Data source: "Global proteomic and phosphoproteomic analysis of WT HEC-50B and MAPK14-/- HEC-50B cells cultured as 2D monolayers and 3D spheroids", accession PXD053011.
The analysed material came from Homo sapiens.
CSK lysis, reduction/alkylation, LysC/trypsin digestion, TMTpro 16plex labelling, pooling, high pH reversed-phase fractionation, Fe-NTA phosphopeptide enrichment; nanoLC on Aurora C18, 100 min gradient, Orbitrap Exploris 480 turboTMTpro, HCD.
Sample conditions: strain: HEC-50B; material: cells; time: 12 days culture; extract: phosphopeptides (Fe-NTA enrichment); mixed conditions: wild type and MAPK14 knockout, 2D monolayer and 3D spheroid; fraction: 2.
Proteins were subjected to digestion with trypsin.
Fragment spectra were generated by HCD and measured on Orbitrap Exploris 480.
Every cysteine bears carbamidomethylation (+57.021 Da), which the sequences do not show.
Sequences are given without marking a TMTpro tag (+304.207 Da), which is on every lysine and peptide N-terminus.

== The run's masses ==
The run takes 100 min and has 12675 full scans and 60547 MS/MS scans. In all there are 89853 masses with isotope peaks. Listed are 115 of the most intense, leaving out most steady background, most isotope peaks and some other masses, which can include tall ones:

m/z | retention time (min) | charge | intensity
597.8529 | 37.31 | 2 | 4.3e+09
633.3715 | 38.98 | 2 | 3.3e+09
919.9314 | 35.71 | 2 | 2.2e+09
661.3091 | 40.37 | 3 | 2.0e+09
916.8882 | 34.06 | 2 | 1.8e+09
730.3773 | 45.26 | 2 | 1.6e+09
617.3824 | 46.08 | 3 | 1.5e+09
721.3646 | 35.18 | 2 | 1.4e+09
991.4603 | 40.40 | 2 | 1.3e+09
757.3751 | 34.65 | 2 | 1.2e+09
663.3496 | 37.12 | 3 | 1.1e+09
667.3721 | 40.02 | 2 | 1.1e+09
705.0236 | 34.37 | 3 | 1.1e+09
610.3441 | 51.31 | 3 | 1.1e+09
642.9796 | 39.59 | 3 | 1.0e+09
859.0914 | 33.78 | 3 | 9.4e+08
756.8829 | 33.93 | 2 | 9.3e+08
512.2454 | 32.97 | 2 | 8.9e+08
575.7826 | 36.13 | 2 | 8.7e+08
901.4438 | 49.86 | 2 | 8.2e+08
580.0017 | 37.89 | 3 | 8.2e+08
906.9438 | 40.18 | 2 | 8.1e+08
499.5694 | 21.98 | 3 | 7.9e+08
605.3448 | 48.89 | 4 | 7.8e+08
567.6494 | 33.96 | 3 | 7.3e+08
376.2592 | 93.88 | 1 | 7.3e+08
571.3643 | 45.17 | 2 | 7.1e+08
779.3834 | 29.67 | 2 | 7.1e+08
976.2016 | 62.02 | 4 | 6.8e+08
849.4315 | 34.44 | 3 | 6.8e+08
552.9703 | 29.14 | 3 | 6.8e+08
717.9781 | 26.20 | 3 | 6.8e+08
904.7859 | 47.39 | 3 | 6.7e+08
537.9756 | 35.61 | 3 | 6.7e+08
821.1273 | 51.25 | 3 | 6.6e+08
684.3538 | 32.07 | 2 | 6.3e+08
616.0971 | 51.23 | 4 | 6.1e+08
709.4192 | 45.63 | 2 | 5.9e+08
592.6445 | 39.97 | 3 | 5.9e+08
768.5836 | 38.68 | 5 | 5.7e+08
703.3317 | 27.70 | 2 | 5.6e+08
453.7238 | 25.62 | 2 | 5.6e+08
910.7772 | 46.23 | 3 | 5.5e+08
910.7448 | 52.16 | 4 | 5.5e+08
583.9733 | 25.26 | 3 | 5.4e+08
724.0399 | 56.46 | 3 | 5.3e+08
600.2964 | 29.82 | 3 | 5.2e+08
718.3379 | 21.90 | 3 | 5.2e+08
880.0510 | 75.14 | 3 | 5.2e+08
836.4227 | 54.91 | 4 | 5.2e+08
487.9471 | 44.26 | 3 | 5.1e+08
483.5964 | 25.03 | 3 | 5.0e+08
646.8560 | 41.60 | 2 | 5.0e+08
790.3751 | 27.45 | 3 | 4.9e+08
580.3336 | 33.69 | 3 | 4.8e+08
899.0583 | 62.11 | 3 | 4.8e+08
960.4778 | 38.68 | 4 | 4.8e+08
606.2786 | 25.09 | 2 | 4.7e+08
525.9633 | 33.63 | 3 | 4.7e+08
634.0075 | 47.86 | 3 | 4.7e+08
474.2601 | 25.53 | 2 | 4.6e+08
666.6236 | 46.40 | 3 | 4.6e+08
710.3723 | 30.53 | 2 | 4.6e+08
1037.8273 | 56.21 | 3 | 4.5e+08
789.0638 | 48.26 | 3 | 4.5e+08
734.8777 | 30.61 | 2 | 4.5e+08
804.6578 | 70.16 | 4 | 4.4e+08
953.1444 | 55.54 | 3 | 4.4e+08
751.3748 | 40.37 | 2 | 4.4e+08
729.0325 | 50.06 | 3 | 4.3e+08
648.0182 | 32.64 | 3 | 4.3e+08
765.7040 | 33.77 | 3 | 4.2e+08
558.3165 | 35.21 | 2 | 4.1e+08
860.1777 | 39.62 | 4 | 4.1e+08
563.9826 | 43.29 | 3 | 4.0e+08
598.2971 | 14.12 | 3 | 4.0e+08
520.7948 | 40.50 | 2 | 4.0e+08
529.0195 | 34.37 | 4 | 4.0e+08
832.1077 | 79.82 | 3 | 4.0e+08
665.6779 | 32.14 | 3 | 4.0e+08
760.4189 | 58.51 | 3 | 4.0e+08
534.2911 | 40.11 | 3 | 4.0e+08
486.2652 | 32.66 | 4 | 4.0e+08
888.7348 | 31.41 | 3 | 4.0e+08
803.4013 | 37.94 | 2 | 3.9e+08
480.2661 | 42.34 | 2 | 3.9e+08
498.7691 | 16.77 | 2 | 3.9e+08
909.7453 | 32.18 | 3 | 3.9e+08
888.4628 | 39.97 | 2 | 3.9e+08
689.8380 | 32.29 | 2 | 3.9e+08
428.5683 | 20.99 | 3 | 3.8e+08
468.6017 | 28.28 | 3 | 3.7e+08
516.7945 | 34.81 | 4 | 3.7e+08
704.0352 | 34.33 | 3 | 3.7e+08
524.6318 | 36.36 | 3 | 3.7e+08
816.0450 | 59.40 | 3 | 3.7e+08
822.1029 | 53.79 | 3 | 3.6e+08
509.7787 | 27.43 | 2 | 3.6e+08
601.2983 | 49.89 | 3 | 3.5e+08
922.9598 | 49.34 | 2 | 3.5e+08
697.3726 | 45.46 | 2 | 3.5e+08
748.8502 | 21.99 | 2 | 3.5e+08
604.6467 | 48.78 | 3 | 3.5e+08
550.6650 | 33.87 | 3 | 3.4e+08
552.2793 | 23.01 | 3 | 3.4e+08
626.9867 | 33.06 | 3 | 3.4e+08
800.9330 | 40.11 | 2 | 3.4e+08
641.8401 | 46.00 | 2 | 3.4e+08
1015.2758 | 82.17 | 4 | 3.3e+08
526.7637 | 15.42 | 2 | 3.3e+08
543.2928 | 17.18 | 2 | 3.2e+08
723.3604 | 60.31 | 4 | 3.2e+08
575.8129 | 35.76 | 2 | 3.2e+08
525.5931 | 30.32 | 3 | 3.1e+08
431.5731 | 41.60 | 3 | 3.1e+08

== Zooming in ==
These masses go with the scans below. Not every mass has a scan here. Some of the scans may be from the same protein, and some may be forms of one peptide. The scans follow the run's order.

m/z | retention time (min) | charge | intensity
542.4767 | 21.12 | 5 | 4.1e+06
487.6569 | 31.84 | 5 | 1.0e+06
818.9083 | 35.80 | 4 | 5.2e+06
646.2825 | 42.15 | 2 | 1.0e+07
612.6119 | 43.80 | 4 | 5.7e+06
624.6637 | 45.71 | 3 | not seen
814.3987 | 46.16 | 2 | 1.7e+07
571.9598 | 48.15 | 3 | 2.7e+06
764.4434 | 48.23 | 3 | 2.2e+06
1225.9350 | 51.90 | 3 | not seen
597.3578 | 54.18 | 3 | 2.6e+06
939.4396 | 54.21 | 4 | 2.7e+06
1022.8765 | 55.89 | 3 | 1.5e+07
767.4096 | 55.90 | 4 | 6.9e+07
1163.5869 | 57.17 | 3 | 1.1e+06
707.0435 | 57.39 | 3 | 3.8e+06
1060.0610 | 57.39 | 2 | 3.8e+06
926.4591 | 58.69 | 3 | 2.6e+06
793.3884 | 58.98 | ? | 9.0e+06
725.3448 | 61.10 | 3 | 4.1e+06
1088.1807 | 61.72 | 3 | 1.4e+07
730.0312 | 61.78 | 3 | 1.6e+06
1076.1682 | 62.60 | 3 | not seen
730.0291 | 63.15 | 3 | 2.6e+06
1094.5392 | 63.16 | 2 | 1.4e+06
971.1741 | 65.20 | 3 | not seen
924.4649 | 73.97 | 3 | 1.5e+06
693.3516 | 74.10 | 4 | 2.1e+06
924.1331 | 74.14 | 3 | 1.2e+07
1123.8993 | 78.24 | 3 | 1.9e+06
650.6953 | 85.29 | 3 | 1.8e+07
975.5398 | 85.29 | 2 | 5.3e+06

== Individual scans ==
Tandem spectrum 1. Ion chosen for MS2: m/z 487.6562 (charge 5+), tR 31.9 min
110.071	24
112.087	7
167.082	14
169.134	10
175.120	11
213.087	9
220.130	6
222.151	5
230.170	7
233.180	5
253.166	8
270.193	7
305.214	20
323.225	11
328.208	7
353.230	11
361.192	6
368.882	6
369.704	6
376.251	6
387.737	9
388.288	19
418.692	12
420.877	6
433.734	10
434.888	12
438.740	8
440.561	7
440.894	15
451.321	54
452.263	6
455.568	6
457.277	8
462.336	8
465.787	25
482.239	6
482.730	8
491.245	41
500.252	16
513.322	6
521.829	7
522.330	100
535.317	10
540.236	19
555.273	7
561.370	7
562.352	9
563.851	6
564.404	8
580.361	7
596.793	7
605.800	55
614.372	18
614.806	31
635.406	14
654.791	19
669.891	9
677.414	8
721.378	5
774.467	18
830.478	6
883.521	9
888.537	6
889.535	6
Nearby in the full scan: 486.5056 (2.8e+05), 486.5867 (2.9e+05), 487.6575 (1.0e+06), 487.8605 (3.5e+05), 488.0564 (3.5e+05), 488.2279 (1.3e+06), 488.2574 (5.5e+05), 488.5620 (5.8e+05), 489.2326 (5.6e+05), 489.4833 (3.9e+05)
Peak annotations:
m/z 451.321: y(1)
m/z 580.361: y(2)
m/z 677.414: y(3)
m/z 774.467: y(4)
m/z 387.737: y(4)(2+)
m/z 465.787: y(5)(2+)
m/z 522.330: y(6)(2+)
m/z 562.352: b(3)
m/z 457.277: y(5)-NH3(2+)
m/z 513.322: y(6)-H2O(2+)
m/z 563.851: y(7)-H3PO4(2+)
m/z 112.087: Imm-R-NH3
m/z 305.214: whole tag
Proposed sequence: SLGEQDQM(ox)T(ph)LRPPEK at M+1
Est. probability: 75%
Other candidates: S(ph)LGEQDQM(ox)TLRPPEK at M+1 10%
Source protein: Nestin (NES, P48681)

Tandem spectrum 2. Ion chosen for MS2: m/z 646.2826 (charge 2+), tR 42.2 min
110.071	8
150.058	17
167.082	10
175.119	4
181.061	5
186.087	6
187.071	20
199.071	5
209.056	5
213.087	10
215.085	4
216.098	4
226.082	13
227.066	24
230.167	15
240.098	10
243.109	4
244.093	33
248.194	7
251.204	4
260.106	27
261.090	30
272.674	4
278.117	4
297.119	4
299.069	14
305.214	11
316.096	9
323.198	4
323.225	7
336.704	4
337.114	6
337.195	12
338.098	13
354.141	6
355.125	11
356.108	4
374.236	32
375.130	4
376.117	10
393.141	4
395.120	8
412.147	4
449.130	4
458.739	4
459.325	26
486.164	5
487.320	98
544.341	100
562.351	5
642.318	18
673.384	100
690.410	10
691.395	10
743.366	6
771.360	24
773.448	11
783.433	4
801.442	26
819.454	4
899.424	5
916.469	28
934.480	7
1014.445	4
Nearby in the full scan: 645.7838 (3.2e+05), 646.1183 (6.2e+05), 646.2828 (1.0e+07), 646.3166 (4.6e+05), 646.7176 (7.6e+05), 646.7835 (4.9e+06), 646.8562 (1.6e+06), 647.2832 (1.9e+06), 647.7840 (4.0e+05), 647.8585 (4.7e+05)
Peak annotations:
m/z 150.058: y(1)
m/z 278.117: y(2)
m/z 393.141: y(3)
m/z 642.318: b(3)
m/z 771.360: b(4)
m/z 899.424: b(5)
m/z 1014.445: b(6)
m/z 260.106: y(2)-H2O
m/z 261.090: y(2)-NH3
m/z 375.130: y(3)-H2O
m/z 376.117: y(3)-NH3
m/z 487.320: b(2)-H3PO4
m/z 544.341: b(3)-H3PO4
m/z 673.384: b(4)-H3PO4
m/z 801.442: b(5)-H3PO4
m/z 916.469: b(6)-H3PO4
m/z 743.366: a(4)
m/z 187.071: int GE
m/z 216.098: int QD-CO
m/z 244.093: int QD
m/z 305.214: whole tag
Proposed sequence: S(ph)LGEQDQM
Est. probability: 99%
Other candidates: none close
Source protein: Nestin (NES, P48681)

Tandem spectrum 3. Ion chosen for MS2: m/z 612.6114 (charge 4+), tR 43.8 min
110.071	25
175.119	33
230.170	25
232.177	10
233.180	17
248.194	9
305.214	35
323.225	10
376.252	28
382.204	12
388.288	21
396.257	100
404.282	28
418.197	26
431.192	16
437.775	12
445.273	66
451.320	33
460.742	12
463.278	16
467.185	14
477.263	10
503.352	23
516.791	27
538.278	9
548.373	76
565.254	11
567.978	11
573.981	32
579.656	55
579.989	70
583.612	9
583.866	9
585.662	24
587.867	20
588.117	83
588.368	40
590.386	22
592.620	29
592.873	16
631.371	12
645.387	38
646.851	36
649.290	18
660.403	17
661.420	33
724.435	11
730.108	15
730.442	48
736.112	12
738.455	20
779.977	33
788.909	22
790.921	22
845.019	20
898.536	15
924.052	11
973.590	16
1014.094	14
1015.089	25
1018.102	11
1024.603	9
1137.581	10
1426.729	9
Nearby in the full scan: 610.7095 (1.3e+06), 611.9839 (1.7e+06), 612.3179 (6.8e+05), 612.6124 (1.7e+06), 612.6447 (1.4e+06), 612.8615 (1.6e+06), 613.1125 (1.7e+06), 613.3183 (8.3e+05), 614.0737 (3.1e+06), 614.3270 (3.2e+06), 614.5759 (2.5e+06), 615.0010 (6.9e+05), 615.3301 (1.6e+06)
Peak annotations:
m/z 175.119: y(1)
m/z 396.257: y(4)(2+)
m/z 404.282: b(1)
m/z 503.352: b(2)
m/z 590.386: b(3)
m/z 661.420: b(4)
m/z 738.455: b(9)(2+)
m/z 437.775: y(5)-H3PO4(2+)
m/z 845.019: y(10)-H3PO4(2+)
m/z 924.052: y(12)-H3PO4(2+)
m/z 973.590: y(13)-H3PO4(2+)
m/z 779.977: b(10)-H3PO4(2+)
m/z 588.117: p-H3PO4(4+)
m/z 305.214: whole tag
m/z 588.368: p-H3PO4(4+) isotope
Proposed sequence: VVSAPVGKET(ph)PSKR
Est. probability: 98%
Other candidates: none close
Source protein: Origin recognition complex subunit 2 (ORC2, Q13416)

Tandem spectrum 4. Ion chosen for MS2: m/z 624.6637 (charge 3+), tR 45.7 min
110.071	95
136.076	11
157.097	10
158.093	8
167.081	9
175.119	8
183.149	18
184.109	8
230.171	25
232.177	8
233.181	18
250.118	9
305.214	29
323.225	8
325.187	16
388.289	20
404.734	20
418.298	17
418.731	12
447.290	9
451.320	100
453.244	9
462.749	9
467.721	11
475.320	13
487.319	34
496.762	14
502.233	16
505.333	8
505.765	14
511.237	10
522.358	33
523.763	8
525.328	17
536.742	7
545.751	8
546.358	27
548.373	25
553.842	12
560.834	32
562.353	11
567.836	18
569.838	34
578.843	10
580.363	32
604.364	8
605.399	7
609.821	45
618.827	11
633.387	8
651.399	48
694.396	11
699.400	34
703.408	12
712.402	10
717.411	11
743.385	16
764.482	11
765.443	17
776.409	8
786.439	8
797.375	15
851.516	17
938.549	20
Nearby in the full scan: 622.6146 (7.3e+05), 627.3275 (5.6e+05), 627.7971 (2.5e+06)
Peak annotations:
m/z 451.320: y(1)
m/z 522.358: y(2)
m/z 651.399: y(3)
m/z 764.482: y(4)
m/z 851.516: y(5)
m/z 938.549: y(6)
m/z 418.298: b(1)
m/z 797.375: b(4)
m/z 467.721: b(5)(2+)
m/z 511.237: b(6)(2+)
m/z 505.333: y(2)-NH3
m/z 633.387: y(3)-H2O
m/z 487.319: b(2)-H3PO4
m/z 699.400: b(4)-H3PO4
m/z 418.731: b(5)-H3PO4(2+)
m/z 502.233: b(6)-H2O(2+)
m/z 505.765: b(7)-H3PO4(2+)
m/z 545.751: b(7)-H2O(2+)
m/z 110.071: Imm-H
m/z 305.214: whole tag
Proposed sequence: LS(ph)PDHSSLEAK
Est. probability: 99%
Other candidates: none close
Source protein: Nestin (NES, P48681)

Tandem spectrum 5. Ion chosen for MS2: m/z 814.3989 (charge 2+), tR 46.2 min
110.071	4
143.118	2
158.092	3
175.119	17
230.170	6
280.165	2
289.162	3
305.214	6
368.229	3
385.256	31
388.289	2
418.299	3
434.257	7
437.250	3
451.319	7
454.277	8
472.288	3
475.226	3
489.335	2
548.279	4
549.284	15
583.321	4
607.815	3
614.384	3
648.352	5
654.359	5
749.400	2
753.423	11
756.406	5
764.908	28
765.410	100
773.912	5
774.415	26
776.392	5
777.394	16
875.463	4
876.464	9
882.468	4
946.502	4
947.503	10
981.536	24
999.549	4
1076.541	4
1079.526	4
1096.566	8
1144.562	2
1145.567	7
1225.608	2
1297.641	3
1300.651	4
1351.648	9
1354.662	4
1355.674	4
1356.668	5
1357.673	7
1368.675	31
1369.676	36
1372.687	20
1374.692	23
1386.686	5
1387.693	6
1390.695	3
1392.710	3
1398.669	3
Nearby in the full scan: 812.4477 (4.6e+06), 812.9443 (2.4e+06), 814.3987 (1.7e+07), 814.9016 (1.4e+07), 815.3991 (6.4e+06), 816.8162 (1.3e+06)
Peak annotations:
m/z 175.119: y(1)
m/z 385.256: y(3)
m/z 434.257: b(1)
m/z 549.284: b(2)
m/z 648.352: b(3)
m/z 777.394: b(4)
m/z 876.464: b(5)
m/z 947.503: b(6)
m/z 1076.541: b(7)
m/z 158.092: y(1)-NH3
m/z 368.229: y(3)-NH3
m/z 454.277: y(4)-H3PO4
m/z 583.321: y(5)-H3PO4
m/z 654.359: y(6)-H3PO4
m/z 753.423: y(7)-H3PO4
m/z 882.468: y(8)-H3PO4
m/z 981.536: y(9)-H3PO4
m/z 1096.566: y(10)-H3PO4
m/z 1145.567: b(8)-H3PO4
m/z 749.400: a(4)
m/z 765.410: p-H3PO4(2+)
m/z 305.214: whole tag
Proposed sequence: EDVEVAES(ph)PLR
Est. probability: 99%
Other candidates: none close
Source protein: Nuclear pore complex protein Nup88 (NUP88, Q99567)

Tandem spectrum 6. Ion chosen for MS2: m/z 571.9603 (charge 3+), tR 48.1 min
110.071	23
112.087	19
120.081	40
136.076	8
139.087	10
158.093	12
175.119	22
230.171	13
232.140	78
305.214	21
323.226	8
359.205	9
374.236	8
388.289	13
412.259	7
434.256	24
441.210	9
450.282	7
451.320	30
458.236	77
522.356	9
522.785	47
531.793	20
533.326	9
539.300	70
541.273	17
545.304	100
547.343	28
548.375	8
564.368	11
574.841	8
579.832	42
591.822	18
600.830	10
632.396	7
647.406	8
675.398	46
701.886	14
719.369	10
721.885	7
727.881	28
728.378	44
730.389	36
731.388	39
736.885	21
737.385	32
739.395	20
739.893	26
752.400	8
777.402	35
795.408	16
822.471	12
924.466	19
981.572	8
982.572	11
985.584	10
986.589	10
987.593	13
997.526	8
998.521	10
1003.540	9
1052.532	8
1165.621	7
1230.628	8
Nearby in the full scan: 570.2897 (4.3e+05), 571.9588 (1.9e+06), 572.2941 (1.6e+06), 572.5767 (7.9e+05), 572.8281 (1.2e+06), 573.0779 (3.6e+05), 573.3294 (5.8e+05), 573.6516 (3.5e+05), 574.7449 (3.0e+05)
Peak annotations:
m/z 175.119: y(1)
m/z 232.140: y(2)
m/z 458.236: y(4)
m/z 434.256: b(1)
m/z 547.343: b(2)
m/z 675.398: b(3)
m/z 822.471: b(4)
m/z 158.093: y(1)-NH3
m/z 441.210: y(4)-NH3
m/z 541.273: y(5)-H3PO4
m/z 591.822: y(10)-H3PO4(2+)
m/z 579.832: b(7)-H3PO4(2+)
m/z 647.406: a(3)
m/z 539.300: p-H3PO4(3+)
m/z 112.087: Imm-R-NH3
m/z 120.081: Imm-F
m/z 305.214: whole tag
Proposed sequence: ELQFPRT(ph)PEGR
Est. probability: 99%
Other candidates: none close
Source protein: Nestin (NES, P48681)

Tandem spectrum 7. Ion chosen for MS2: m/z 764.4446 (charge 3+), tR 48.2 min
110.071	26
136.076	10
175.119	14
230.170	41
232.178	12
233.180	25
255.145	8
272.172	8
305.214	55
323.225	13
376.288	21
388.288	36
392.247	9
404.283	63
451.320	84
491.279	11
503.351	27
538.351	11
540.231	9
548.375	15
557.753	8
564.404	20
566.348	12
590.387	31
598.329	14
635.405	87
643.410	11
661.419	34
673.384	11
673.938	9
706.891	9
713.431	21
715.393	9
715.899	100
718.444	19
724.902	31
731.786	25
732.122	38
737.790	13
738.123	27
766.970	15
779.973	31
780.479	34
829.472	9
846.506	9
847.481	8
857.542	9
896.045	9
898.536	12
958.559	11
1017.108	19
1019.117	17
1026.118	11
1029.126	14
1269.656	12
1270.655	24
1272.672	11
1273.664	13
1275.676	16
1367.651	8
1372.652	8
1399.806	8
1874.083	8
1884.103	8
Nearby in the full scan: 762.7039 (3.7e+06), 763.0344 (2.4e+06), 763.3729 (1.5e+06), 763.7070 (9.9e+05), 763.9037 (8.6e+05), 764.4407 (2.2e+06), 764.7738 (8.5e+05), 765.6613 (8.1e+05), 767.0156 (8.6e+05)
Against scan 3, this peptide measures about 156.10 Da lighter. Shared peaks include scan 3's b(1), b(2), b(3) and b(4).
Peak annotations:
m/z 451.320: y(1)
m/z 538.351: y(2)
m/z 635.405: y(3)
m/z 404.283: b(1)
m/z 503.351: b(2)
m/z 590.387: b(3)
m/z 661.419: b(4)
m/z 857.542: b(6)
m/z 673.938: b(8)(2+)
m/z 718.444: y(4)-H3PO4
m/z 847.481: y(5)-H3PO4
m/z 766.970: y(9)-H3PO4(2+)
m/z 643.410: b(4)-H2O
m/z 779.973: b(10)-H3PO4(2+)
m/z 376.288: a(1)
m/z 731.786: p-H3PO4(3+)
m/z 305.214: whole tag
m/z 732.122: p-H3PO4(3+) isotope
m/z 780.479: b(10)-H3PO4(2+) isotope
Proposed sequence: VVSAPVGKET(ph)PSK
Est. probability: 99%
Other candidates: none close
Source protein: Origin recognition complex subunit 2 (ORC2, Q13416)

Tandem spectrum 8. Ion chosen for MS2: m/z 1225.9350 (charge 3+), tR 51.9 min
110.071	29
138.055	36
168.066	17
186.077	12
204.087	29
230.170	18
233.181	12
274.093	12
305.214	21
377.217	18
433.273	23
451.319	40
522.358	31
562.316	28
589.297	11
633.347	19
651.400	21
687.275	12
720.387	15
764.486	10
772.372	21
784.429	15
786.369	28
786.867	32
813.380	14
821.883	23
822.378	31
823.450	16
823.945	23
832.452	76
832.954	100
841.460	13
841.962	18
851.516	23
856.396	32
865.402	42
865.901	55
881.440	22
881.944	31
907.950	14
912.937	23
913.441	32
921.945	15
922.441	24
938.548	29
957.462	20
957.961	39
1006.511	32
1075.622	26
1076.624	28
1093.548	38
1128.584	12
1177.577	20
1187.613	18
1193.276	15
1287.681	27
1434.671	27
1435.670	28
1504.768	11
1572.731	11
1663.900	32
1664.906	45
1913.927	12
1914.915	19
Peak annotations:
m/z 451.319: y(1)
m/z 522.358: y(2)
m/z 651.400: y(3)
m/z 764.486: y(4)
m/z 851.516: y(5)
m/z 938.548: y(6)
m/z 1287.681: y(9)
m/z 881.440: y(13)(2+)
m/z 433.273: b(1)
m/z 562.316: b(2)
m/z 633.347: b(3)
m/z 720.387: b(4)
m/z 1006.511: b(7)
m/z 1093.548: b(8)
m/z 1434.671: b(11)
m/z 786.369: b(12)(2+)
m/z 821.883: b(13)(2+)
m/z 865.402: b(14)(2+)
m/z 921.945: b(15)(2+)
m/z 1913.927: b(16)
m/z 957.462: b(16)(2+)
m/z 1663.900: y(13)-H3PO4
m/z 832.452: y(13)-H3PO4(2+)
m/z 907.950: y(14)-H2O(2+)
m/z 813.380: b(13)-NH3(2+)
m/z 856.396: b(14)-H2O(2+)
m/z 912.937: b(15)-H2O(2+)
m/z 913.441: b(15)-NH3(2+)
m/z 687.275: int PPLS(ph)PD
m/z 110.071: Imm-H
m/z 305.214: whole tag
m/z 786.867: b(12)(2+) isotope
m/z 822.378: b(13)(2+) isotope
m/z 832.954: y(13)-H3PO4(2+) isotope
m/z 865.901: b(14)(2+) isotope
m/z 881.944: y(13)(2+) isotope
m/z 922.441: b(15)(2+) isotope
m/z 957.961: b(16)(2+) isotope
m/z 1435.670: b(11) isotope
m/z 1664.906: y(13)-H3PO4 isotope
m/z 1914.915: b(16) isotope
Proposed sequence: QEASTGQSPEDHASLAPPLS(ph)PDHSSLEAK at M+1
Est. probability: 99%
Other candidates: none close
Source protein: Nestin (NES, P48681)

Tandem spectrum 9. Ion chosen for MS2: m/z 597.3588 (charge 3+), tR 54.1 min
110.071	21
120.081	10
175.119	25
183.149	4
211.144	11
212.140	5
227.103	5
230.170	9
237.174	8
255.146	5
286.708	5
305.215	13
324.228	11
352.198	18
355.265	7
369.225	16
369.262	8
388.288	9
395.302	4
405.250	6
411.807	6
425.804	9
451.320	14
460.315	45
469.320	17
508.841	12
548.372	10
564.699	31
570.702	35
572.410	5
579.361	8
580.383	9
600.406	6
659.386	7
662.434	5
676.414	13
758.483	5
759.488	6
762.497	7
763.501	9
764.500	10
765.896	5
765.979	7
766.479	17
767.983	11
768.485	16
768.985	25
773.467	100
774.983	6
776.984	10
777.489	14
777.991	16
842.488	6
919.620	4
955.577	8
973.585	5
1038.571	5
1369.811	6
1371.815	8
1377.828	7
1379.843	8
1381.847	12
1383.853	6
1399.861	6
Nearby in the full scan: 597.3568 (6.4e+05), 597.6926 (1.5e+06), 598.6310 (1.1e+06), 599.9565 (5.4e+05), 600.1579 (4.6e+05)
Peak annotations:
m/z 175.119: y(1)
m/z 369.225: y(3)
m/z 579.361: y(5)
m/z 676.414: y(6)
m/z 773.467: y(7)
m/z 369.262: b(1)(2+)
m/z 425.804: b(2)(2+)
m/z 255.146: y(2)-NH3
m/z 352.198: y(3)-NH3
m/z 659.386: y(6)-NH3
m/z 842.488: y(8)-H3PO4
m/z 955.577: y(9)-H3PO4
m/z 919.620: b(3)-H3PO4
m/z 460.315: b(3)-H3PO4(2+)
m/z 508.841: b(4)-H3PO4(2+)
m/z 662.434: b(7)-H3PO4(2+)
m/z 759.488: b(9)-H3PO4(2+)
m/z 564.699: p-H3PO4(3+)
m/z 183.149: int PL-CO
m/z 211.144: int PL
m/z 405.250: int PPPL
m/z 305.215: whole tag
Proposed sequence: KLS(ph)PPPLPPR
Est. probability: 99%
Other candidates: none close
Source protein: Phosphatidylinositol 4-phosphate 3-kinase C2 domain-containing subunit beta (PIK3C2B, O00750)

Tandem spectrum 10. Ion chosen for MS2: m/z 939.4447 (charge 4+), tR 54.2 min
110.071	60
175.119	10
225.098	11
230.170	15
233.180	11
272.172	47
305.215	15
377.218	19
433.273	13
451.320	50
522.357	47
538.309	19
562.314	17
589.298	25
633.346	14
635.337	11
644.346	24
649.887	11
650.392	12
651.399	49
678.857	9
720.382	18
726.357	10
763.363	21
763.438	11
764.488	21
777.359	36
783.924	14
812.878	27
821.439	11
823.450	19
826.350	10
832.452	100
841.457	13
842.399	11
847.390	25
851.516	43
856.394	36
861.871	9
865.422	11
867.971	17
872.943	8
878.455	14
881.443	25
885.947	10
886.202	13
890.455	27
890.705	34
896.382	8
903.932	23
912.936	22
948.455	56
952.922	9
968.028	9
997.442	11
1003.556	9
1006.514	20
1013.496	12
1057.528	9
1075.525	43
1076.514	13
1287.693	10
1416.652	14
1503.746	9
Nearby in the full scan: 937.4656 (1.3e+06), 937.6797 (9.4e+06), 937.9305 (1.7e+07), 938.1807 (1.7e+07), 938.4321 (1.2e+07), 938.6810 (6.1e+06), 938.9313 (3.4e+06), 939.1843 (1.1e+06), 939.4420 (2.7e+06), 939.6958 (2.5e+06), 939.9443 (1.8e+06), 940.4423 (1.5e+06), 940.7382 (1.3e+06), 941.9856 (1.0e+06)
Against scan 4, the neutral mass is about 1882.78 Da heavier. Recurring here: scan 4's y(1), y(2), y(3), y(4) and y(5).
Peak annotations:
m/z 451.320: y(1)
m/z 522.357: y(2)
m/z 651.399: y(3)
m/z 764.488: y(4)
m/z 851.516: y(5)
m/z 538.309: y(7)(2+)
m/z 1287.693: y(9)
m/z 644.346: y(9)(2+)
m/z 881.443: y(13)(2+)
m/z 433.273: b(1)
m/z 562.314: b(2)
m/z 633.346: b(3)
m/z 720.382: b(4)
m/z 821.439: b(5)
m/z 878.455: b(6)
m/z 1006.514: b(7)
m/z 826.350: b(12)(2+)
m/z 861.871: b(13)(2+)
m/z 997.442: b(16)(2+)
m/z 635.337: y(9)-H2O(2+)
m/z 678.857: y(10)-H3PO4(2+)
m/z 783.924: y(12)-H3PO4(2+)
m/z 832.452: y(13)-H3PO4(2+)
m/z 867.971: y(14)-H3PO4(2+)
m/z 968.028: y(16)-H3PO4(2+)
m/z 1003.556: y(17)-H3PO4(2+)
m/z 1075.525: b(8)-H3PO4
m/z 1416.652: b(11)-H3PO4
m/z 777.359: b(12)-H3PO4(2+)
m/z 812.878: b(13)-H3PO4(2+)
m/z 856.394: b(14)-H3PO4(2+)
m/z 896.382: b(14)-H2O(2+)
m/z 912.936: b(15)-H3PO4(2+)
m/z 952.922: b(15)-H2O(2+)
m/z 948.455: b(16)-H3PO4(2+)
m/z 225.098: int HS
m/z 110.071: Imm-H
m/z 305.215: whole tag
Proposed sequence: QEASTGQS(ph)PEDHASLAPPLS(ph)PDHSSLEAK
Est. probability: 99%
Other candidates: none close
Source protein: Nestin (NES, P48681)

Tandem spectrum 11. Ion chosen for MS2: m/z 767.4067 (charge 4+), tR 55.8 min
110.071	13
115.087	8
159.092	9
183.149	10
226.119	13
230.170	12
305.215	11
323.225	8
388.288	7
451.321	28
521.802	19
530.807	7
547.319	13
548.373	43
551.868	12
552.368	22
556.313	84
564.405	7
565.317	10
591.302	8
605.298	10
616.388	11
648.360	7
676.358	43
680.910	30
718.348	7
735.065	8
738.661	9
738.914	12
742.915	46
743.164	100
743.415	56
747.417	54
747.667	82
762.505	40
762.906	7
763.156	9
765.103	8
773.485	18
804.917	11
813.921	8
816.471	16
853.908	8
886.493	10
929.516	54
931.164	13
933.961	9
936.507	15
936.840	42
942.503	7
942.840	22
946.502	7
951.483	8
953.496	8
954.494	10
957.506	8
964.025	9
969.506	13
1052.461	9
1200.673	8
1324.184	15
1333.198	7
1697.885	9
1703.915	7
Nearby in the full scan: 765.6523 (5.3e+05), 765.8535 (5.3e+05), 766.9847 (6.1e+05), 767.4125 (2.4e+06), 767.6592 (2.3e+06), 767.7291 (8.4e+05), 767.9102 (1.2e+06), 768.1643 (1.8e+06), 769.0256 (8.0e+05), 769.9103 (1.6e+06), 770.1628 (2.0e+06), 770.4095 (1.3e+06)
Peak annotations:
m/z 451.321: y(1)
m/z 552.368: y(2)
m/z 762.505: y(4)
m/z 551.868: y(7)(2+)
m/z 616.388: y(8)(2+)
m/z 680.910: y(9)(2+)
m/z 816.471: y(12)(2+)
m/z 929.516: y(14)(2+)
m/z 547.319: b(2)
m/z 676.358: b(3)
m/z 886.493: b(5)
m/z 521.802: b(6)(2+)
m/z 605.298: b(7)(2+)
m/z 718.348: b(9)(2+)
m/z 853.908: b(12)(2+)
m/z 964.025: y(15)-H3PO4(2+)
m/z 556.313: b(7)-H3PO4(2+)
m/z 804.917: b(12)-H3PO4(2+)
m/z 933.961: b(14)-H3PO4(2+)
m/z 648.360: a(3)
m/z 742.915: p-H3PO4(4+)
m/z 762.906: p-H2O(4+)
m/z 763.156: p-NH3(4+)
m/z 305.215: whole tag
m/z 743.164: p-H3PO4(4+) isotope
m/z 743.415: p-H3PO4(4+) 2nd isotope
Proposed sequence: NQEPLRS(ph)PEVGDEEALRPLTK
Est. probability: 99%
Other candidates: none close
Source protein: Nestin (NES, P48681)

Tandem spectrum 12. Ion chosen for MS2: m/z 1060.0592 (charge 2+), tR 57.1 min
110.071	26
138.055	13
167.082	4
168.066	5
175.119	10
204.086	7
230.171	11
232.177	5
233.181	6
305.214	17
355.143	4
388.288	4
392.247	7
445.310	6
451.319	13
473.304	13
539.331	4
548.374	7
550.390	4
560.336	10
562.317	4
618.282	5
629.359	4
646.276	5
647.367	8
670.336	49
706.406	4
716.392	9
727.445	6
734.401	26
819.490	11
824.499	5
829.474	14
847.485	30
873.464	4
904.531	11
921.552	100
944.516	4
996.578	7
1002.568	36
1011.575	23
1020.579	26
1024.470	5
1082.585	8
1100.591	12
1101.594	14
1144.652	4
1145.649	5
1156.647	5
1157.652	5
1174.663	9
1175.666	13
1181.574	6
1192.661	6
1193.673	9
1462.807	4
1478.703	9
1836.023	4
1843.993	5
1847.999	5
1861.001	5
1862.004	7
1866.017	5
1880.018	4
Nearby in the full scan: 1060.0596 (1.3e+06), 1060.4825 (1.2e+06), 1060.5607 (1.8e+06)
Peak annotations:
m/z 175.119: y(1)
m/z 727.445: y(6)
m/z 824.499: y(7)
m/z 921.552: y(8)
m/z 473.304: b(2)
m/z 560.336: b(3)
m/z 647.367: b(4)
m/z 734.401: b(5)
m/z 847.485: b(6)
m/z 904.531: y(8)-NH3
m/z 1174.663: y(11)-H3PO4
m/z 629.359: b(4)-H2O
m/z 716.392: b(5)-H2O
m/z 829.474: b(6)-H2O
m/z 1100.591: b(9)-H3PO4
m/z 445.310: a(2)
m/z 706.406: a(5)
m/z 819.490: a(6)
m/z 305.214: whole tag
m/z 1101.594: b(9)-H3PO4 isotope
m/z 1175.666: y(11)-H3PO4 isotope
Proposed sequence: PASSSLPSS(ph)PPPQLLTR
Est. probability: 90%
Other candidates: PASSSLPS(ph)SPPPQLLTR 10%
Source protein: Nuclear pore complex protein Nup88 (NUP88, Q99567)

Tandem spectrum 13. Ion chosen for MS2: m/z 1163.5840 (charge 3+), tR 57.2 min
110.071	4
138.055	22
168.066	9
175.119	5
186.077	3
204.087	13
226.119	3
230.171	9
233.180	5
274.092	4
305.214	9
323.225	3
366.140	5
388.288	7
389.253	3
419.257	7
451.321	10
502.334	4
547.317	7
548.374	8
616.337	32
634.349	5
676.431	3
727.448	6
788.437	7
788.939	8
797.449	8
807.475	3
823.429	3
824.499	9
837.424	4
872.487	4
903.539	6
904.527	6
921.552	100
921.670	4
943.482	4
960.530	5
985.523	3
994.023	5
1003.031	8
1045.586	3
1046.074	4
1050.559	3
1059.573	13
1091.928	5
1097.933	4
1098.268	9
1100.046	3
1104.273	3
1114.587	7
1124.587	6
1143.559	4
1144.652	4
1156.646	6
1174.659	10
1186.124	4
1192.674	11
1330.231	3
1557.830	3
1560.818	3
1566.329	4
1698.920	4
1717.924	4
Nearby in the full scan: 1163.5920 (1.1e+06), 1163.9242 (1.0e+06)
Peak annotations:
m/z 175.119: y(1)
m/z 389.253: y(3)
m/z 502.334: y(4)
m/z 727.448: y(6)
m/z 824.499: y(7)
m/z 921.552: y(8)
m/z 419.257: b(1)
m/z 547.317: b(2)
m/z 634.349: b(3)
m/z 837.424: b(9)(2+)
m/z 807.475: y(7)-NH3
m/z 903.539: y(8)-H2O
m/z 904.527: y(8)-NH3
m/z 1174.659: y(11)-H3PO4
m/z 616.337: b(3)-H2O
m/z 943.482: b(6)-H3PO4
m/z 1143.559: b(8)-H3PO4
m/z 788.437: b(9)-H3PO4(2+)
m/z 872.487: b(11)-H3PO4(2+)
m/z 1003.031: b(14)-H3PO4(2+)
m/z 1059.573: b(15)-H3PO4(2+)
m/z 1100.046: b(15)-NH3(2+)
m/z 226.119: int PQ
m/z 305.214: whole tag
m/z 788.939: b(9)-H3PO4(2+) isotope
Proposed sequence: NQSPT(ph)EAEKPASSSLPSS(ph)PPPQLLTR at M+1
Est. probability: 45%
Other candidates: NQS(ph)PTEAEKPASSSLPSS(ph)PPPQLLTR at M+1 45%
Source protein: Nuclear pore complex protein Nup88 (NUP88, Q99567)

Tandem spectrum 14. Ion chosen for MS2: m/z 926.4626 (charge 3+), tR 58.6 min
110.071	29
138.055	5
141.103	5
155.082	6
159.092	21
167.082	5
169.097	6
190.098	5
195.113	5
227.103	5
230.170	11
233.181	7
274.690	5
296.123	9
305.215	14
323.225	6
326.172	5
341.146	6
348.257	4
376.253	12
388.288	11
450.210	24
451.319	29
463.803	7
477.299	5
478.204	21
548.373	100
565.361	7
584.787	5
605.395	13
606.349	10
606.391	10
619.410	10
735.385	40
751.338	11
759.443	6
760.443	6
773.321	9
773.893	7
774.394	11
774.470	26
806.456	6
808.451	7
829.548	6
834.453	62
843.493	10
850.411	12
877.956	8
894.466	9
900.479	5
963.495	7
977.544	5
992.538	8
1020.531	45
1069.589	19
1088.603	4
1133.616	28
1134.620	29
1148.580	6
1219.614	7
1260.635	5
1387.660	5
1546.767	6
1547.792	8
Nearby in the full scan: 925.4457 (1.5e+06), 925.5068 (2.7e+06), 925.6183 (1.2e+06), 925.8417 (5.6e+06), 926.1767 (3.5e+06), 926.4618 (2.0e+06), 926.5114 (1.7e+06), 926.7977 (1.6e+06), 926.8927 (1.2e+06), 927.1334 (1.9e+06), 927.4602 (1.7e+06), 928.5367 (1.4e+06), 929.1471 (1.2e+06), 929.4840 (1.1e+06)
Peak annotations:
m/z 451.319: y(1)
m/z 548.373: y(2)
m/z 274.690: y(2)(2+)
m/z 774.470: y(4)
m/z 376.253: b(1)
m/z 477.299: b(2)
m/z 735.385: b(4)
m/z 834.453: b(5)
m/z 1020.531: b(6)
m/z 1133.616: b(7)
m/z 843.493: y(5)-H3PO4
m/z 1069.589: y(7)-H3PO4
m/z 773.893: y(12)-H3PO4(2+)
m/z 348.257: a(1)
m/z 806.456: a(5)
m/z 992.538: a(6)
m/z 155.082: int PG
m/z 227.103: int PE
m/z 341.146: int PGEG
m/z 478.204: int PGEGH
m/z 110.071: Imm-H
m/z 159.092: Imm-W
m/z 305.215: whole tag
m/z 774.394: y(12)-H3PO4(2+) isotope
m/z 1134.620: b(7) isotope
Proposed sequence: ATEEVWIPGEGHPES(ph)PEPK
Est. probability: 99%
Other candidates: none close
Source protein: Nestin (NES, P48681)

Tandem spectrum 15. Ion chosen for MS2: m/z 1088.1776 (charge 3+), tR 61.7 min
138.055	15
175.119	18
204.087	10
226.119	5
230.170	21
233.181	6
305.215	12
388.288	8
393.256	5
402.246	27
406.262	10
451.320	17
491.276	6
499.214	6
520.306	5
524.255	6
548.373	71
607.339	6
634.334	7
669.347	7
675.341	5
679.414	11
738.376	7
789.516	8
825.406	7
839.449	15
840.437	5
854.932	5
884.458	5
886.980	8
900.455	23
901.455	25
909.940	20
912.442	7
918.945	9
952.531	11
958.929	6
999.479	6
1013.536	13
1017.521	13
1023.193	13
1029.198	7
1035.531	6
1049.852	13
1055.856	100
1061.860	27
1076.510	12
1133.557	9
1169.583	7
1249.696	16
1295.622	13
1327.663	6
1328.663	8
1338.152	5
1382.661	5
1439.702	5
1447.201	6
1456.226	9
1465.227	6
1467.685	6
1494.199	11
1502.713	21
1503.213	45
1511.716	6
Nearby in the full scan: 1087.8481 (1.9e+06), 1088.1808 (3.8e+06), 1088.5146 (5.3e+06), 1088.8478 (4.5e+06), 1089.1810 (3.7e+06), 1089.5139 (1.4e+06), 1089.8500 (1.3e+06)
Peak annotations:
m/z 175.119: y(1)
m/z 402.246: y(3)
m/z 675.341: y(6)
m/z 900.455: y(8)
m/z 1013.536: y(9)
m/z 1327.663: y(12)
m/z 491.276: b(2)
m/z 634.334: b(8)(2+)
m/z 918.945: b(13)-H3PO4(2+)
m/z 958.929: b(13)-H2O(2+)
m/z 305.215: whole tag
m/z 901.455: y(8) isotope
m/z 1328.663: y(12) isotope
Proposed sequence: GEYQESLRS(ph)LEEEGQELPQSADVQR at M+1
Est. probability: 40%
Other candidates: GEYQ(deam)ESLRS(ph)LEEEGQELPQSADVQR 25%; GEYQES(ph)LRSLEEEGQELPQSADVQR at M+1 10%; GEY(ph)QESLRSLEEEGQELPQSADVQR at M+1 10%
Source protein: Nestin (NES, P48681)

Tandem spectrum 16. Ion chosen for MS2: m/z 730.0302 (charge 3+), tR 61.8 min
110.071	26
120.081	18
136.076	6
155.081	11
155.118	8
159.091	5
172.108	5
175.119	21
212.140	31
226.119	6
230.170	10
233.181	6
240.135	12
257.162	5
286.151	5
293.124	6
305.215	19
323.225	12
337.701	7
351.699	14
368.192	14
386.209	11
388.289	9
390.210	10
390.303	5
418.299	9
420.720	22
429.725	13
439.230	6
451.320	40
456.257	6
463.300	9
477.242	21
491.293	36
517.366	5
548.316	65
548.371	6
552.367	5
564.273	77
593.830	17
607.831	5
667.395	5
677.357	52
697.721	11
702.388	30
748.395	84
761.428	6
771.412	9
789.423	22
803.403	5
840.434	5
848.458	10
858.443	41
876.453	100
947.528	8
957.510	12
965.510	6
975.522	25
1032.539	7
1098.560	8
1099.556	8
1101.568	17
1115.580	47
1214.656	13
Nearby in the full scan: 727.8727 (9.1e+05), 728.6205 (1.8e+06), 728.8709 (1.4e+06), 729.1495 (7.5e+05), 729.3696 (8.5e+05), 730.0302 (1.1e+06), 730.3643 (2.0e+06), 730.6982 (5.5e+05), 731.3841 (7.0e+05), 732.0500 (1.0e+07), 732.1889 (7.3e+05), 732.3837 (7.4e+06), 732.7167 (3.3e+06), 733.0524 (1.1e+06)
Peak annotations:
m/z 175.119: y(1)
m/z 390.210: y(3)
m/z 477.242: y(4)
m/z 564.273: y(5)
m/z 677.357: y(6)
m/z 748.395: y(7)
m/z 491.293: b(1)
m/z 548.316: b(2)
m/z 702.388: b(4)
m/z 789.423: b(5)
m/z 876.453: b(6)
m/z 975.522: b(7)
m/z 1032.539: b(8)
m/z 286.151: y(2)-NH3
m/z 429.725: y(8)-H2O(2+)
m/z 1115.580: y(11)-H3PO4
m/z 607.831: y(12)-H3PO4(2+)
m/z 771.412: b(5)-H2O
m/z 858.443: b(6)-H2O
m/z 957.510: b(7)-H2O
m/z 1101.568: b(9)-H3PO4
m/z 1214.656: b(10)-H3PO4
m/z 463.300: a(1)
m/z 761.428: a(5)
m/z 848.458: a(6)
m/z 947.528: a(7)
m/z 155.081: int GP
m/z 159.091: Imm-W
m/z 305.215: whole tag
Proposed sequence: WGPGSSVGS(ph)LQALSSSQR
Est. probability: 90%
Other candidates: WGPGSS(ph)VGSLQALSSSQR 5%
Source protein: Nestin (NES, P48681)

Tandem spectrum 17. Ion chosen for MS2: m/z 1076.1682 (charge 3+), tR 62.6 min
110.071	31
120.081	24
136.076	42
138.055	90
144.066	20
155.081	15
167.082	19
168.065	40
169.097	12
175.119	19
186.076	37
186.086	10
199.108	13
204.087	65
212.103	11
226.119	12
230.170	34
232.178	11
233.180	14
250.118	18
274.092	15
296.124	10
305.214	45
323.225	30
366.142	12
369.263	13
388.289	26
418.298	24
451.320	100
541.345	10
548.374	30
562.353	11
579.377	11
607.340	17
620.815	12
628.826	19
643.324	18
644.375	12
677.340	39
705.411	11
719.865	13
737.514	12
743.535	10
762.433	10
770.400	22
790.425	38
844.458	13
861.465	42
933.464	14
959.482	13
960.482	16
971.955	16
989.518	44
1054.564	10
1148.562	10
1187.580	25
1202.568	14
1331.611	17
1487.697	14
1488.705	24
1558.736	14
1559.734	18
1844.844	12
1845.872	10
Peak annotations:
m/z 175.119: y(1)
m/z 644.375: y(5)
m/z 844.458: y(7)
m/z 959.482: y(8)
m/z 1202.568: y(10)
m/z 1331.611: y(11)
m/z 1487.697: y(13)
m/z 1558.736: y(14)
m/z 677.340: b(3)
m/z 790.425: b(4)
m/z 861.465: b(5)
m/z 989.518: b(6)
m/z 1187.580: b(8)-H3PO4
m/z 762.433: a(4)
m/z 305.214: whole tag
m/z 960.482: y(8) isotope
m/z 1488.705: y(13) isotope
m/z 1559.734: y(14) isotope
Proposed sequence: DQELAQES(ph)PPGMAGVENEDEAELNLR at M+1
Est. probability: 90%
Other candidates: none close
Source protein: Nestin (NES, P48681)

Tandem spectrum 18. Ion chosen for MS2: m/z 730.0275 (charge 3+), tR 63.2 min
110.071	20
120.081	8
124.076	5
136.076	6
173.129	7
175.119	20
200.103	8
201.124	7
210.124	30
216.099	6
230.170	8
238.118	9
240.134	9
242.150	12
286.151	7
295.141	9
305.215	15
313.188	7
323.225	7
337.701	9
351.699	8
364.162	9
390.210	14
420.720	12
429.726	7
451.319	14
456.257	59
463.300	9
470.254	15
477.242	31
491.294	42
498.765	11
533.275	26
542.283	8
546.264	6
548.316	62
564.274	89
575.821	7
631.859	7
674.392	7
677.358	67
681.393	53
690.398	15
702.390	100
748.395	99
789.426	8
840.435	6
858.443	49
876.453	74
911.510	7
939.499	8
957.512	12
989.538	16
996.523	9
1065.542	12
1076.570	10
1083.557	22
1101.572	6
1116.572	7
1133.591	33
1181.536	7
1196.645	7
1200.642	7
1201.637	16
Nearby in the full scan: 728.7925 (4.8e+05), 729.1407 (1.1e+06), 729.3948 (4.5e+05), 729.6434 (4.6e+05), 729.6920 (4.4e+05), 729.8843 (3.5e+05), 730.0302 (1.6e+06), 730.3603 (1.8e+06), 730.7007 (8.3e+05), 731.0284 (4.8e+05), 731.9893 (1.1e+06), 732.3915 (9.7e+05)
The same precursor as scan 16. A modification may sit on another residue here, which would move the fragments between the two sites. Recurring here: scan 16's b(4), b(5), y(1), y(3), y(4), y(5), y(6) and y(7).
Peak annotations:
m/z 175.119: y(1)
m/z 390.210: y(3)
m/z 477.242: y(4)
m/z 564.274: y(5)
m/z 677.358: y(6)
m/z 748.395: y(7)
m/z 876.453: y(8)
m/z 989.538: y(9)
m/z 1076.570: y(10)
m/z 1133.591: y(11)
m/z 491.294: b(1)
m/z 548.316: b(2)
m/z 702.390: b(4)
m/z 789.426: b(5)
m/z 286.151: y(2)-NH3
m/z 546.264: y(5)-H2O
m/z 429.726: y(8)-H2O(2+)
m/z 1116.572: y(11)-NH3
m/z 858.443: b(6)-H3PO4
m/z 957.512: b(7)-H3PO4
m/z 1101.572: b(9)-H3PO4
m/z 1181.536: b(9)-H2O
m/z 463.300: a(1)
m/z 674.392: a(4)
m/z 173.129: int SL-CO
m/z 200.103: int QA
m/z 201.124: int SL
m/z 216.099: int SQ
m/z 242.150: int LQ
m/z 313.188: int LQA
m/z 305.215: whole tag
Proposed sequence: WGPGSS(ph)VGSLQALSSSQR
Est. probability: 85%
Other candidates: WGPGS(ph)SVGSLQALSSSQR 10%
Source protein: Nestin (NES, P48681)

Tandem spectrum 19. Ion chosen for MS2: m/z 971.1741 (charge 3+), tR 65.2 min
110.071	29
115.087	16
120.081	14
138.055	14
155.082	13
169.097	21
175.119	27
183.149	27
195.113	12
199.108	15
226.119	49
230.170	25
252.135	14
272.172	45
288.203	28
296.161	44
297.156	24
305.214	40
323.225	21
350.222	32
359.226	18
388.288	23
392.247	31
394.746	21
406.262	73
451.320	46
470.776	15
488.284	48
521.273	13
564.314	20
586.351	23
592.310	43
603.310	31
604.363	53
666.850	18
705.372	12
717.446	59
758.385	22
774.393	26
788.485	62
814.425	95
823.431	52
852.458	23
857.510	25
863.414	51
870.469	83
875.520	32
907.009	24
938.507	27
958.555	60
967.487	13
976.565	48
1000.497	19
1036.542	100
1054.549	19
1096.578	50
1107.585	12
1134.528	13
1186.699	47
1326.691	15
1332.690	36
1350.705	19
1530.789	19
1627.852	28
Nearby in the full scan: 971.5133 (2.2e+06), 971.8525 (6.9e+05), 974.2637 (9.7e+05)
Peak annotations:
m/z 175.119: y(1)
m/z 288.203: y(2)
m/z 488.284: y(4)
m/z 603.310: y(5)
m/z 870.469: y(8)
m/z 1134.528: y(10)
m/z 863.414: y(16)(2+)
m/z 406.262: b(1)
m/z 604.363: b(3)
m/z 717.446: b(4)
m/z 788.485: b(5)
m/z 875.520: b(6)
m/z 976.565: b(7)
m/z 1186.699: b(9)
m/z 852.458: y(8)-H2O
m/z 1036.542: y(10)-H3PO4
m/z 1107.585: y(11)-H3PO4
m/z 1332.690: y(13)-H3PO4
m/z 666.850: y(13)-H3PO4(2+)
m/z 1530.789: y(15)-H3PO4
m/z 1627.852: y(16)-H3PO4
m/z 814.425: y(16)-H3PO4(2+)
m/z 586.351: b(3)-H2O
m/z 857.510: b(6)-H2O
m/z 958.555: b(7)-H2O
m/z 169.097: int AP
m/z 195.113: int PP
m/z 199.108: int PT
m/z 226.119: int PQ
m/z 296.161: int PPT
m/z 297.156: int PQA
m/z 521.273: int PPTPQ
m/z 592.310: int PPTPQA
m/z 305.214: whole tag
Proposed sequence: TPTLASTPIPPTPQAPS(ph)PAVDAEIR
Est. probability: 99%
Other candidates: none close
Source protein: Nestin (NES, P48681)

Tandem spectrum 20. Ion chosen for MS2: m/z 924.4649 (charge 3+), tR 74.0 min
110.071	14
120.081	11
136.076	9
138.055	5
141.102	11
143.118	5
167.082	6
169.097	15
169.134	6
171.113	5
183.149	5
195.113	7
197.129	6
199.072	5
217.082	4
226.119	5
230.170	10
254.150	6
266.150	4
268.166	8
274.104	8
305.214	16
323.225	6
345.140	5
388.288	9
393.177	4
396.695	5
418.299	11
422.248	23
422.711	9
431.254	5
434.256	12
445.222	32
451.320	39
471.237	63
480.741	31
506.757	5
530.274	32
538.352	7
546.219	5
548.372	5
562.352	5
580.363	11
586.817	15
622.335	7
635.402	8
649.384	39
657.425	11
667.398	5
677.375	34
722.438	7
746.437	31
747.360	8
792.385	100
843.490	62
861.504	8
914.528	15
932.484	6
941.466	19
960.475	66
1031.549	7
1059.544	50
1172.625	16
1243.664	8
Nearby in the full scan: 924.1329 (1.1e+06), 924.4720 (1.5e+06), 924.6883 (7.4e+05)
Peak annotations:
m/z 451.320: y(1)
m/z 580.363: y(2)
m/z 747.360: y(3)
m/z 422.711: y(4)(2+)
m/z 941.466: y(5)
m/z 471.237: y(5)(2+)
m/z 506.757: y(6)(2+)
m/z 434.256: b(1)
m/z 792.385: b(4)
m/z 960.475: b(6)
m/z 1059.544: b(7)
m/z 1172.625: b(8)
m/z 1243.664: b(9)
m/z 562.352: y(2)-H2O
m/z 649.384: y(3)-H3PO4
m/z 746.437: y(4)-H3PO4
m/z 843.490: y(5)-H3PO4
m/z 422.248: y(5)-H3PO4(2+)
m/z 914.528: y(6)-H3PO4
m/z 932.484: y(15)-H2O(2+)
m/z 1031.549: a(7)
m/z 141.102: int PA-CO
m/z 143.118: int AV-CO
m/z 169.097: int PA
m/z 171.113: int AV
m/z 195.113: int PP
m/z 199.072: int SE-H2O
m/z 217.082: int SE
m/z 266.150: int APP
m/z 268.166: int PAV
m/z 274.104: int SEG
m/z 345.140: int ASEG
m/z 305.214: whole tag
Proposed sequence: EGWDPAVLASEGLEAPPS(ph)EK at M+1
Est. probability: 99%
Other candidates: none close
Source protein: Nestin (NES, P48681)

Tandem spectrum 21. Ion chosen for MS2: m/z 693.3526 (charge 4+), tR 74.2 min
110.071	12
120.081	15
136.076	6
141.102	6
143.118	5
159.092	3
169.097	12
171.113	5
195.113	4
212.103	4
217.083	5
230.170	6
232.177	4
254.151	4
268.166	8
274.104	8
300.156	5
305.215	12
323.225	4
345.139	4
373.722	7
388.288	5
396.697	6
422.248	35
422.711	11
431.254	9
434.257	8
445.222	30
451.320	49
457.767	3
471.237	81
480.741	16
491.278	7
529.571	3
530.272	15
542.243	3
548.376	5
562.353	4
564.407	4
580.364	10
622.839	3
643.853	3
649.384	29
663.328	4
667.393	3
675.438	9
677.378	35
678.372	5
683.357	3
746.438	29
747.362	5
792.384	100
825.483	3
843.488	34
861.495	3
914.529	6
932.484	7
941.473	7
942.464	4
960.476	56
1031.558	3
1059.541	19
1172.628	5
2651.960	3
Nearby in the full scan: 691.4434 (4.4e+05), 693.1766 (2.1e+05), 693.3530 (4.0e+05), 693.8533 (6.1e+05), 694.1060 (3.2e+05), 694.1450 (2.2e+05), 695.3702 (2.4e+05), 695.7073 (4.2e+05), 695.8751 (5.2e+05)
Peak annotations:
m/z 451.320: y(1)
m/z 580.364: y(2)
m/z 747.362: y(3)
m/z 422.711: y(4)(2+)
m/z 941.473: y(5)
m/z 471.237: y(5)(2+)
m/z 434.257: b(1)
m/z 491.278: b(2)
m/z 792.384: b(4)
m/z 960.476: b(6)
m/z 1059.541: b(7)
m/z 1172.628: b(8)
m/z 562.353: y(2)-H2O
m/z 649.384: y(3)-H3PO4
m/z 746.438: y(4)-H3PO4
m/z 373.722: y(4)-H3PO4(2+)
m/z 843.488: y(5)-H3PO4
m/z 422.248: y(5)-H3PO4(2+)
m/z 914.529: y(6)-H3PO4
m/z 457.767: y(6)-H3PO4(2+)
m/z 932.484: y(15)-H2O(2+)
m/z 942.464: b(6)-H2O
m/z 141.102: int PA-CO
m/z 143.118: int AV-CO
m/z 169.097: int PA
m/z 171.113: int AV
m/z 195.113: int PP
m/z 217.083: int SE
m/z 268.166: int PAV
m/z 274.104: int SEG
m/z 300.156: int EGL
m/z 345.139: int ASEG
m/z 159.092: Imm-W
m/z 305.215: whole tag
Proposed sequence: EGWDPAVLASEGLEAPPS(ph)EK
Est. probability: 99%
Other candidates: none close
Source protein: Nestin (NES, P48681)

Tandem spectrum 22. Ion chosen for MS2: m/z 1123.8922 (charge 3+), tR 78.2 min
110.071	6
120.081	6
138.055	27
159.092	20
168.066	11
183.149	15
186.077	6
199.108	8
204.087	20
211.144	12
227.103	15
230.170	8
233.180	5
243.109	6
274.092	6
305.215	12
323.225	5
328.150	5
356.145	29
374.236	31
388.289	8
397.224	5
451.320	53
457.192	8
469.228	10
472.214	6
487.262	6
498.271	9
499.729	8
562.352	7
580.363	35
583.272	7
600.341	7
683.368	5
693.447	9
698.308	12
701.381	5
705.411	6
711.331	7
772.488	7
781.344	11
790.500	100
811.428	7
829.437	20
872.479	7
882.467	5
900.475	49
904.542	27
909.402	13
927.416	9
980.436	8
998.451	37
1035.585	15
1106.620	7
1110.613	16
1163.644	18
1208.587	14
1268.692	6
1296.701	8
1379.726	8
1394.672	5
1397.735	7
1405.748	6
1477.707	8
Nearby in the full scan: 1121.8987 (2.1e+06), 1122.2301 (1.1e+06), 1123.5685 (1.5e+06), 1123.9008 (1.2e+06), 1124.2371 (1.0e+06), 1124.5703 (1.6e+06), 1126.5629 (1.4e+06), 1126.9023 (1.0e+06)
Peak annotations:
m/z 451.320: y(1)
m/z 580.363: y(2)
m/z 693.447: y(3)
m/z 790.500: y(4)
m/z 904.542: y(5)
m/z 1035.585: y(6)
m/z 1106.620: y(7)
m/z 1163.644: y(8)
m/z 1405.748: y(10)
m/z 472.214: b(1)
m/z 698.308: b(3)
m/z 927.416: b(5)
m/z 998.451: b(6)
m/z 1208.587: b(8)
m/z 1394.672: b(9)
m/z 562.352: y(2)-H2O
m/z 772.488: y(4)-H2O
m/z 701.381: b(4)-H3PO4
m/z 781.344: b(4)-H2O
m/z 829.437: b(5)-H3PO4
m/z 909.402: b(5)-H2O
m/z 900.475: b(6)-H3PO4
m/z 980.436: b(6)-H2O
m/z 1110.613: b(8)-H3PO4
m/z 1296.701: b(9)-H3PO4
m/z 1397.735: b(10)-H3PO4
m/z 1477.707: b(10)-H2O
m/z 183.149: int PL-CO
m/z 199.108: int TP
m/z 211.144: int PL
m/z 227.103: int PE
m/z 243.109: int NQ
m/z 328.150: int PET
m/z 356.145: int PEE
m/z 397.224: int PLW
m/z 457.192: int TPEE
m/z 469.228: int PEEI
m/z 498.271: int PLWT
m/z 583.272: int PEEIN
m/z 711.331: int PEEINQ
m/z 159.092: Imm-W
m/z 305.215: whole tag
Proposed sequence: S(ph)PETQAPLWTPEEINQGAMNPLEK at M+1
Est. probability: 70%
Other candidates: S(ph)PETQAPLWTPEEIN(deam)QGAMNPLEK 25%; S(ph)PETQAPLWTPEEINQ(deam)GAMNPLEK 5%
Source protein: Nestin (NES, P48681)

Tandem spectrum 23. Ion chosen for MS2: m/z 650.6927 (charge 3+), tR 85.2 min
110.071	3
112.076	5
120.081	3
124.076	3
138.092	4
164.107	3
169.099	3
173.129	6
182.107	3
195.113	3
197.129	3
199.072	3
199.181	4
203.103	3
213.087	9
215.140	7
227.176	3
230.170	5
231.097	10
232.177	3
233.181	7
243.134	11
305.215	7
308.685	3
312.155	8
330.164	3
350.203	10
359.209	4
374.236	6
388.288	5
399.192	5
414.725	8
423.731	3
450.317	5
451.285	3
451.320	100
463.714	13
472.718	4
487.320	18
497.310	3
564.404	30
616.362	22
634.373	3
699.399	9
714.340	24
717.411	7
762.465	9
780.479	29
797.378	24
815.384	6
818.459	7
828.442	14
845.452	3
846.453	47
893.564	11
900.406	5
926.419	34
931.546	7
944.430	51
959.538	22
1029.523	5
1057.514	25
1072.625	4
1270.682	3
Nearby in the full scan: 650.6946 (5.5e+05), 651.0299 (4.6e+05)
Peak annotations:
m/z 451.320: y(1)
m/z 564.404: y(2)
m/z 780.479: y(4)
m/z 893.564: y(5)
m/z 714.340: b(3)
m/z 815.384: b(4)
m/z 944.430: b(5)
m/z 1057.514: b(6)
m/z 762.465: y(4)-H2O
m/z 487.320: b(2)-H3PO4
m/z 616.362: b(3)-H3PO4
m/z 717.411: b(4)-H3PO4
m/z 797.378: b(4)-H2O
m/z 846.453: b(5)-H3PO4
m/z 926.419: b(5)-H2O
m/z 959.538: b(6)-H3PO4
m/z 1072.625: b(7)-H3PO4
m/z 1029.523: a(6)
m/z 199.181: int IL-CO
m/z 203.103: int ET-CO
m/z 213.087: int ET-H2O
m/z 215.140: int LE-CO
m/z 227.176: int IL
m/z 231.097: int ET
m/z 243.134: int LE
m/z 312.155: int LES-H2O
m/z 330.164: int LES
m/z 305.215: whole tag
Proposed sequence: S(ph)LETEILESLK
Est. probability: 99%
Other candidates: none close
Source protein: Nestin (NES, P48681)

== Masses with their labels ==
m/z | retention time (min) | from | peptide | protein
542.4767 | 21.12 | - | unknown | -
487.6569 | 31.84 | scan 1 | SLGEQDQM(ox)T(ph)LRPPEK at M+1 (site uncertain) | NES
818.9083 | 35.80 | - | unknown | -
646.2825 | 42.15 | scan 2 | S(ph)LGEQDQM | NES
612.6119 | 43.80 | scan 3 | VVSAPVGKET(ph)PSKR | ORC2
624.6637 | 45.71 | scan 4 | LS(ph)PDHSSLEAK | NES
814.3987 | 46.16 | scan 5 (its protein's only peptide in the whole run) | EDVEVAES(ph)PLR | NUP88 (rests on one peptide)
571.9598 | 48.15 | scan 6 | ELQFPRT(ph)PEGR | NES
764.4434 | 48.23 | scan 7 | VVSAPVGKET(ph)PSK | ORC2
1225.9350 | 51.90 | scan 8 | QEASTGQSPEDHASLAPPLS(ph)PDHSSLEAK at M+1 | NES
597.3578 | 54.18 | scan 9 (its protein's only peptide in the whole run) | KLS(ph)PPPLPPR | PIK3C2B (rests on one peptide)
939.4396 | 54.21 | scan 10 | QEASTGQS(ph)PEDHASLAPPLS(ph)PDHSSLEAK | NES
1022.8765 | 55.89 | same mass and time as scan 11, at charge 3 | NQEPLRS(ph)PEVGDEEALRPLTK | NES
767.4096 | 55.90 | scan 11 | NQEPLRS(ph)PEVGDEEALRPLTK | NES
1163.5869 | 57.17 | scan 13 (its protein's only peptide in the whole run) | NQSPT(ph)EAEKPASSSLPSS(ph)PPPQLLTR at M+1 (site uncertain) | NUP88 (rests on one peptide)
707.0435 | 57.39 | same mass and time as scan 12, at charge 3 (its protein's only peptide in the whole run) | PASSSLPSS(ph)PPPQLLTR (site uncertain) | NUP88 (rests on one peptide)
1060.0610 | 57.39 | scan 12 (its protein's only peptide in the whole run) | PASSSLPSS(ph)PPPQLLTR (site uncertain) | NUP88 (rests on one peptide)
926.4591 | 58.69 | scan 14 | ATEEVWIPGEGHPES(ph)PEPK | NES
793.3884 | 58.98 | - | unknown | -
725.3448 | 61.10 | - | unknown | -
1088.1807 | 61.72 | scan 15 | GEYQESLRS(ph)LEEEGQELPQSADVQR at M+1 (modification uncertain) | NES
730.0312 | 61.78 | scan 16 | WGPGSSVGS(ph)LQALSSSQR (site uncertain) | NES
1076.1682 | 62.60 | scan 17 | DQELAQES(ph)PPGMAGVENEDEAELNLR at M+1 | NES
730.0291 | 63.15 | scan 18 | WGPGSS(ph)VGSLQALSSSQR (site uncertain) | NES
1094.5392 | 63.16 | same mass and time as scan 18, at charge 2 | WGPGSS(ph)VGSLQALSSSQR (site uncertain) | NES
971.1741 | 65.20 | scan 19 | TPTLASTPIPPTPQAPS(ph)PAVDAEIR | NES
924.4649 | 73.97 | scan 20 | EGWDPAVLASEGLEAPPS(ph)EK at M+1 | NES
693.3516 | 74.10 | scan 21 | EGWDPAVLASEGLEAPPS(ph)EK | NES
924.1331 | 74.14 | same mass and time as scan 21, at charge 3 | EGWDPAVLASEGLEAPPS(ph)EK | NES
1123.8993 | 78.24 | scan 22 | S(ph)PETQAPLWTPEEINQGAMNPLEK at M+1 (uncertain) | NES
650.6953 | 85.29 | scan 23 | S(ph)LETEILESLK | NES
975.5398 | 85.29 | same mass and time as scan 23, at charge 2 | S(ph)LETEILESLK | NES

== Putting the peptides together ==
- Scans 1, 2, 4, 6, 8, 10, 11, 14, 15, 16, 17, 18, 19, 20, 21, 22 and 23: 14 peptides of Nestin (NES, P48681). These scans cover residues 332-342, 382-406, 452-480, 674-694, 768-782, 820-830, 842-865, 926-950, 958-983, 1002-1020, 1330-1349 and 1437-1454 of its 1621 residues.
- Scans 3 and 7: 2 peptides of Origin recognition complex subunit 2 (ORC2, Q13416). These scans cover residues 217-230 of its 577 residues.
- Scans 5, 12 and 13: 3 peptides of Nuclear pore complex protein Nup88 (NUP88, Q99567). These scans cover residues 33-58 and 510-520 of its 741 residues.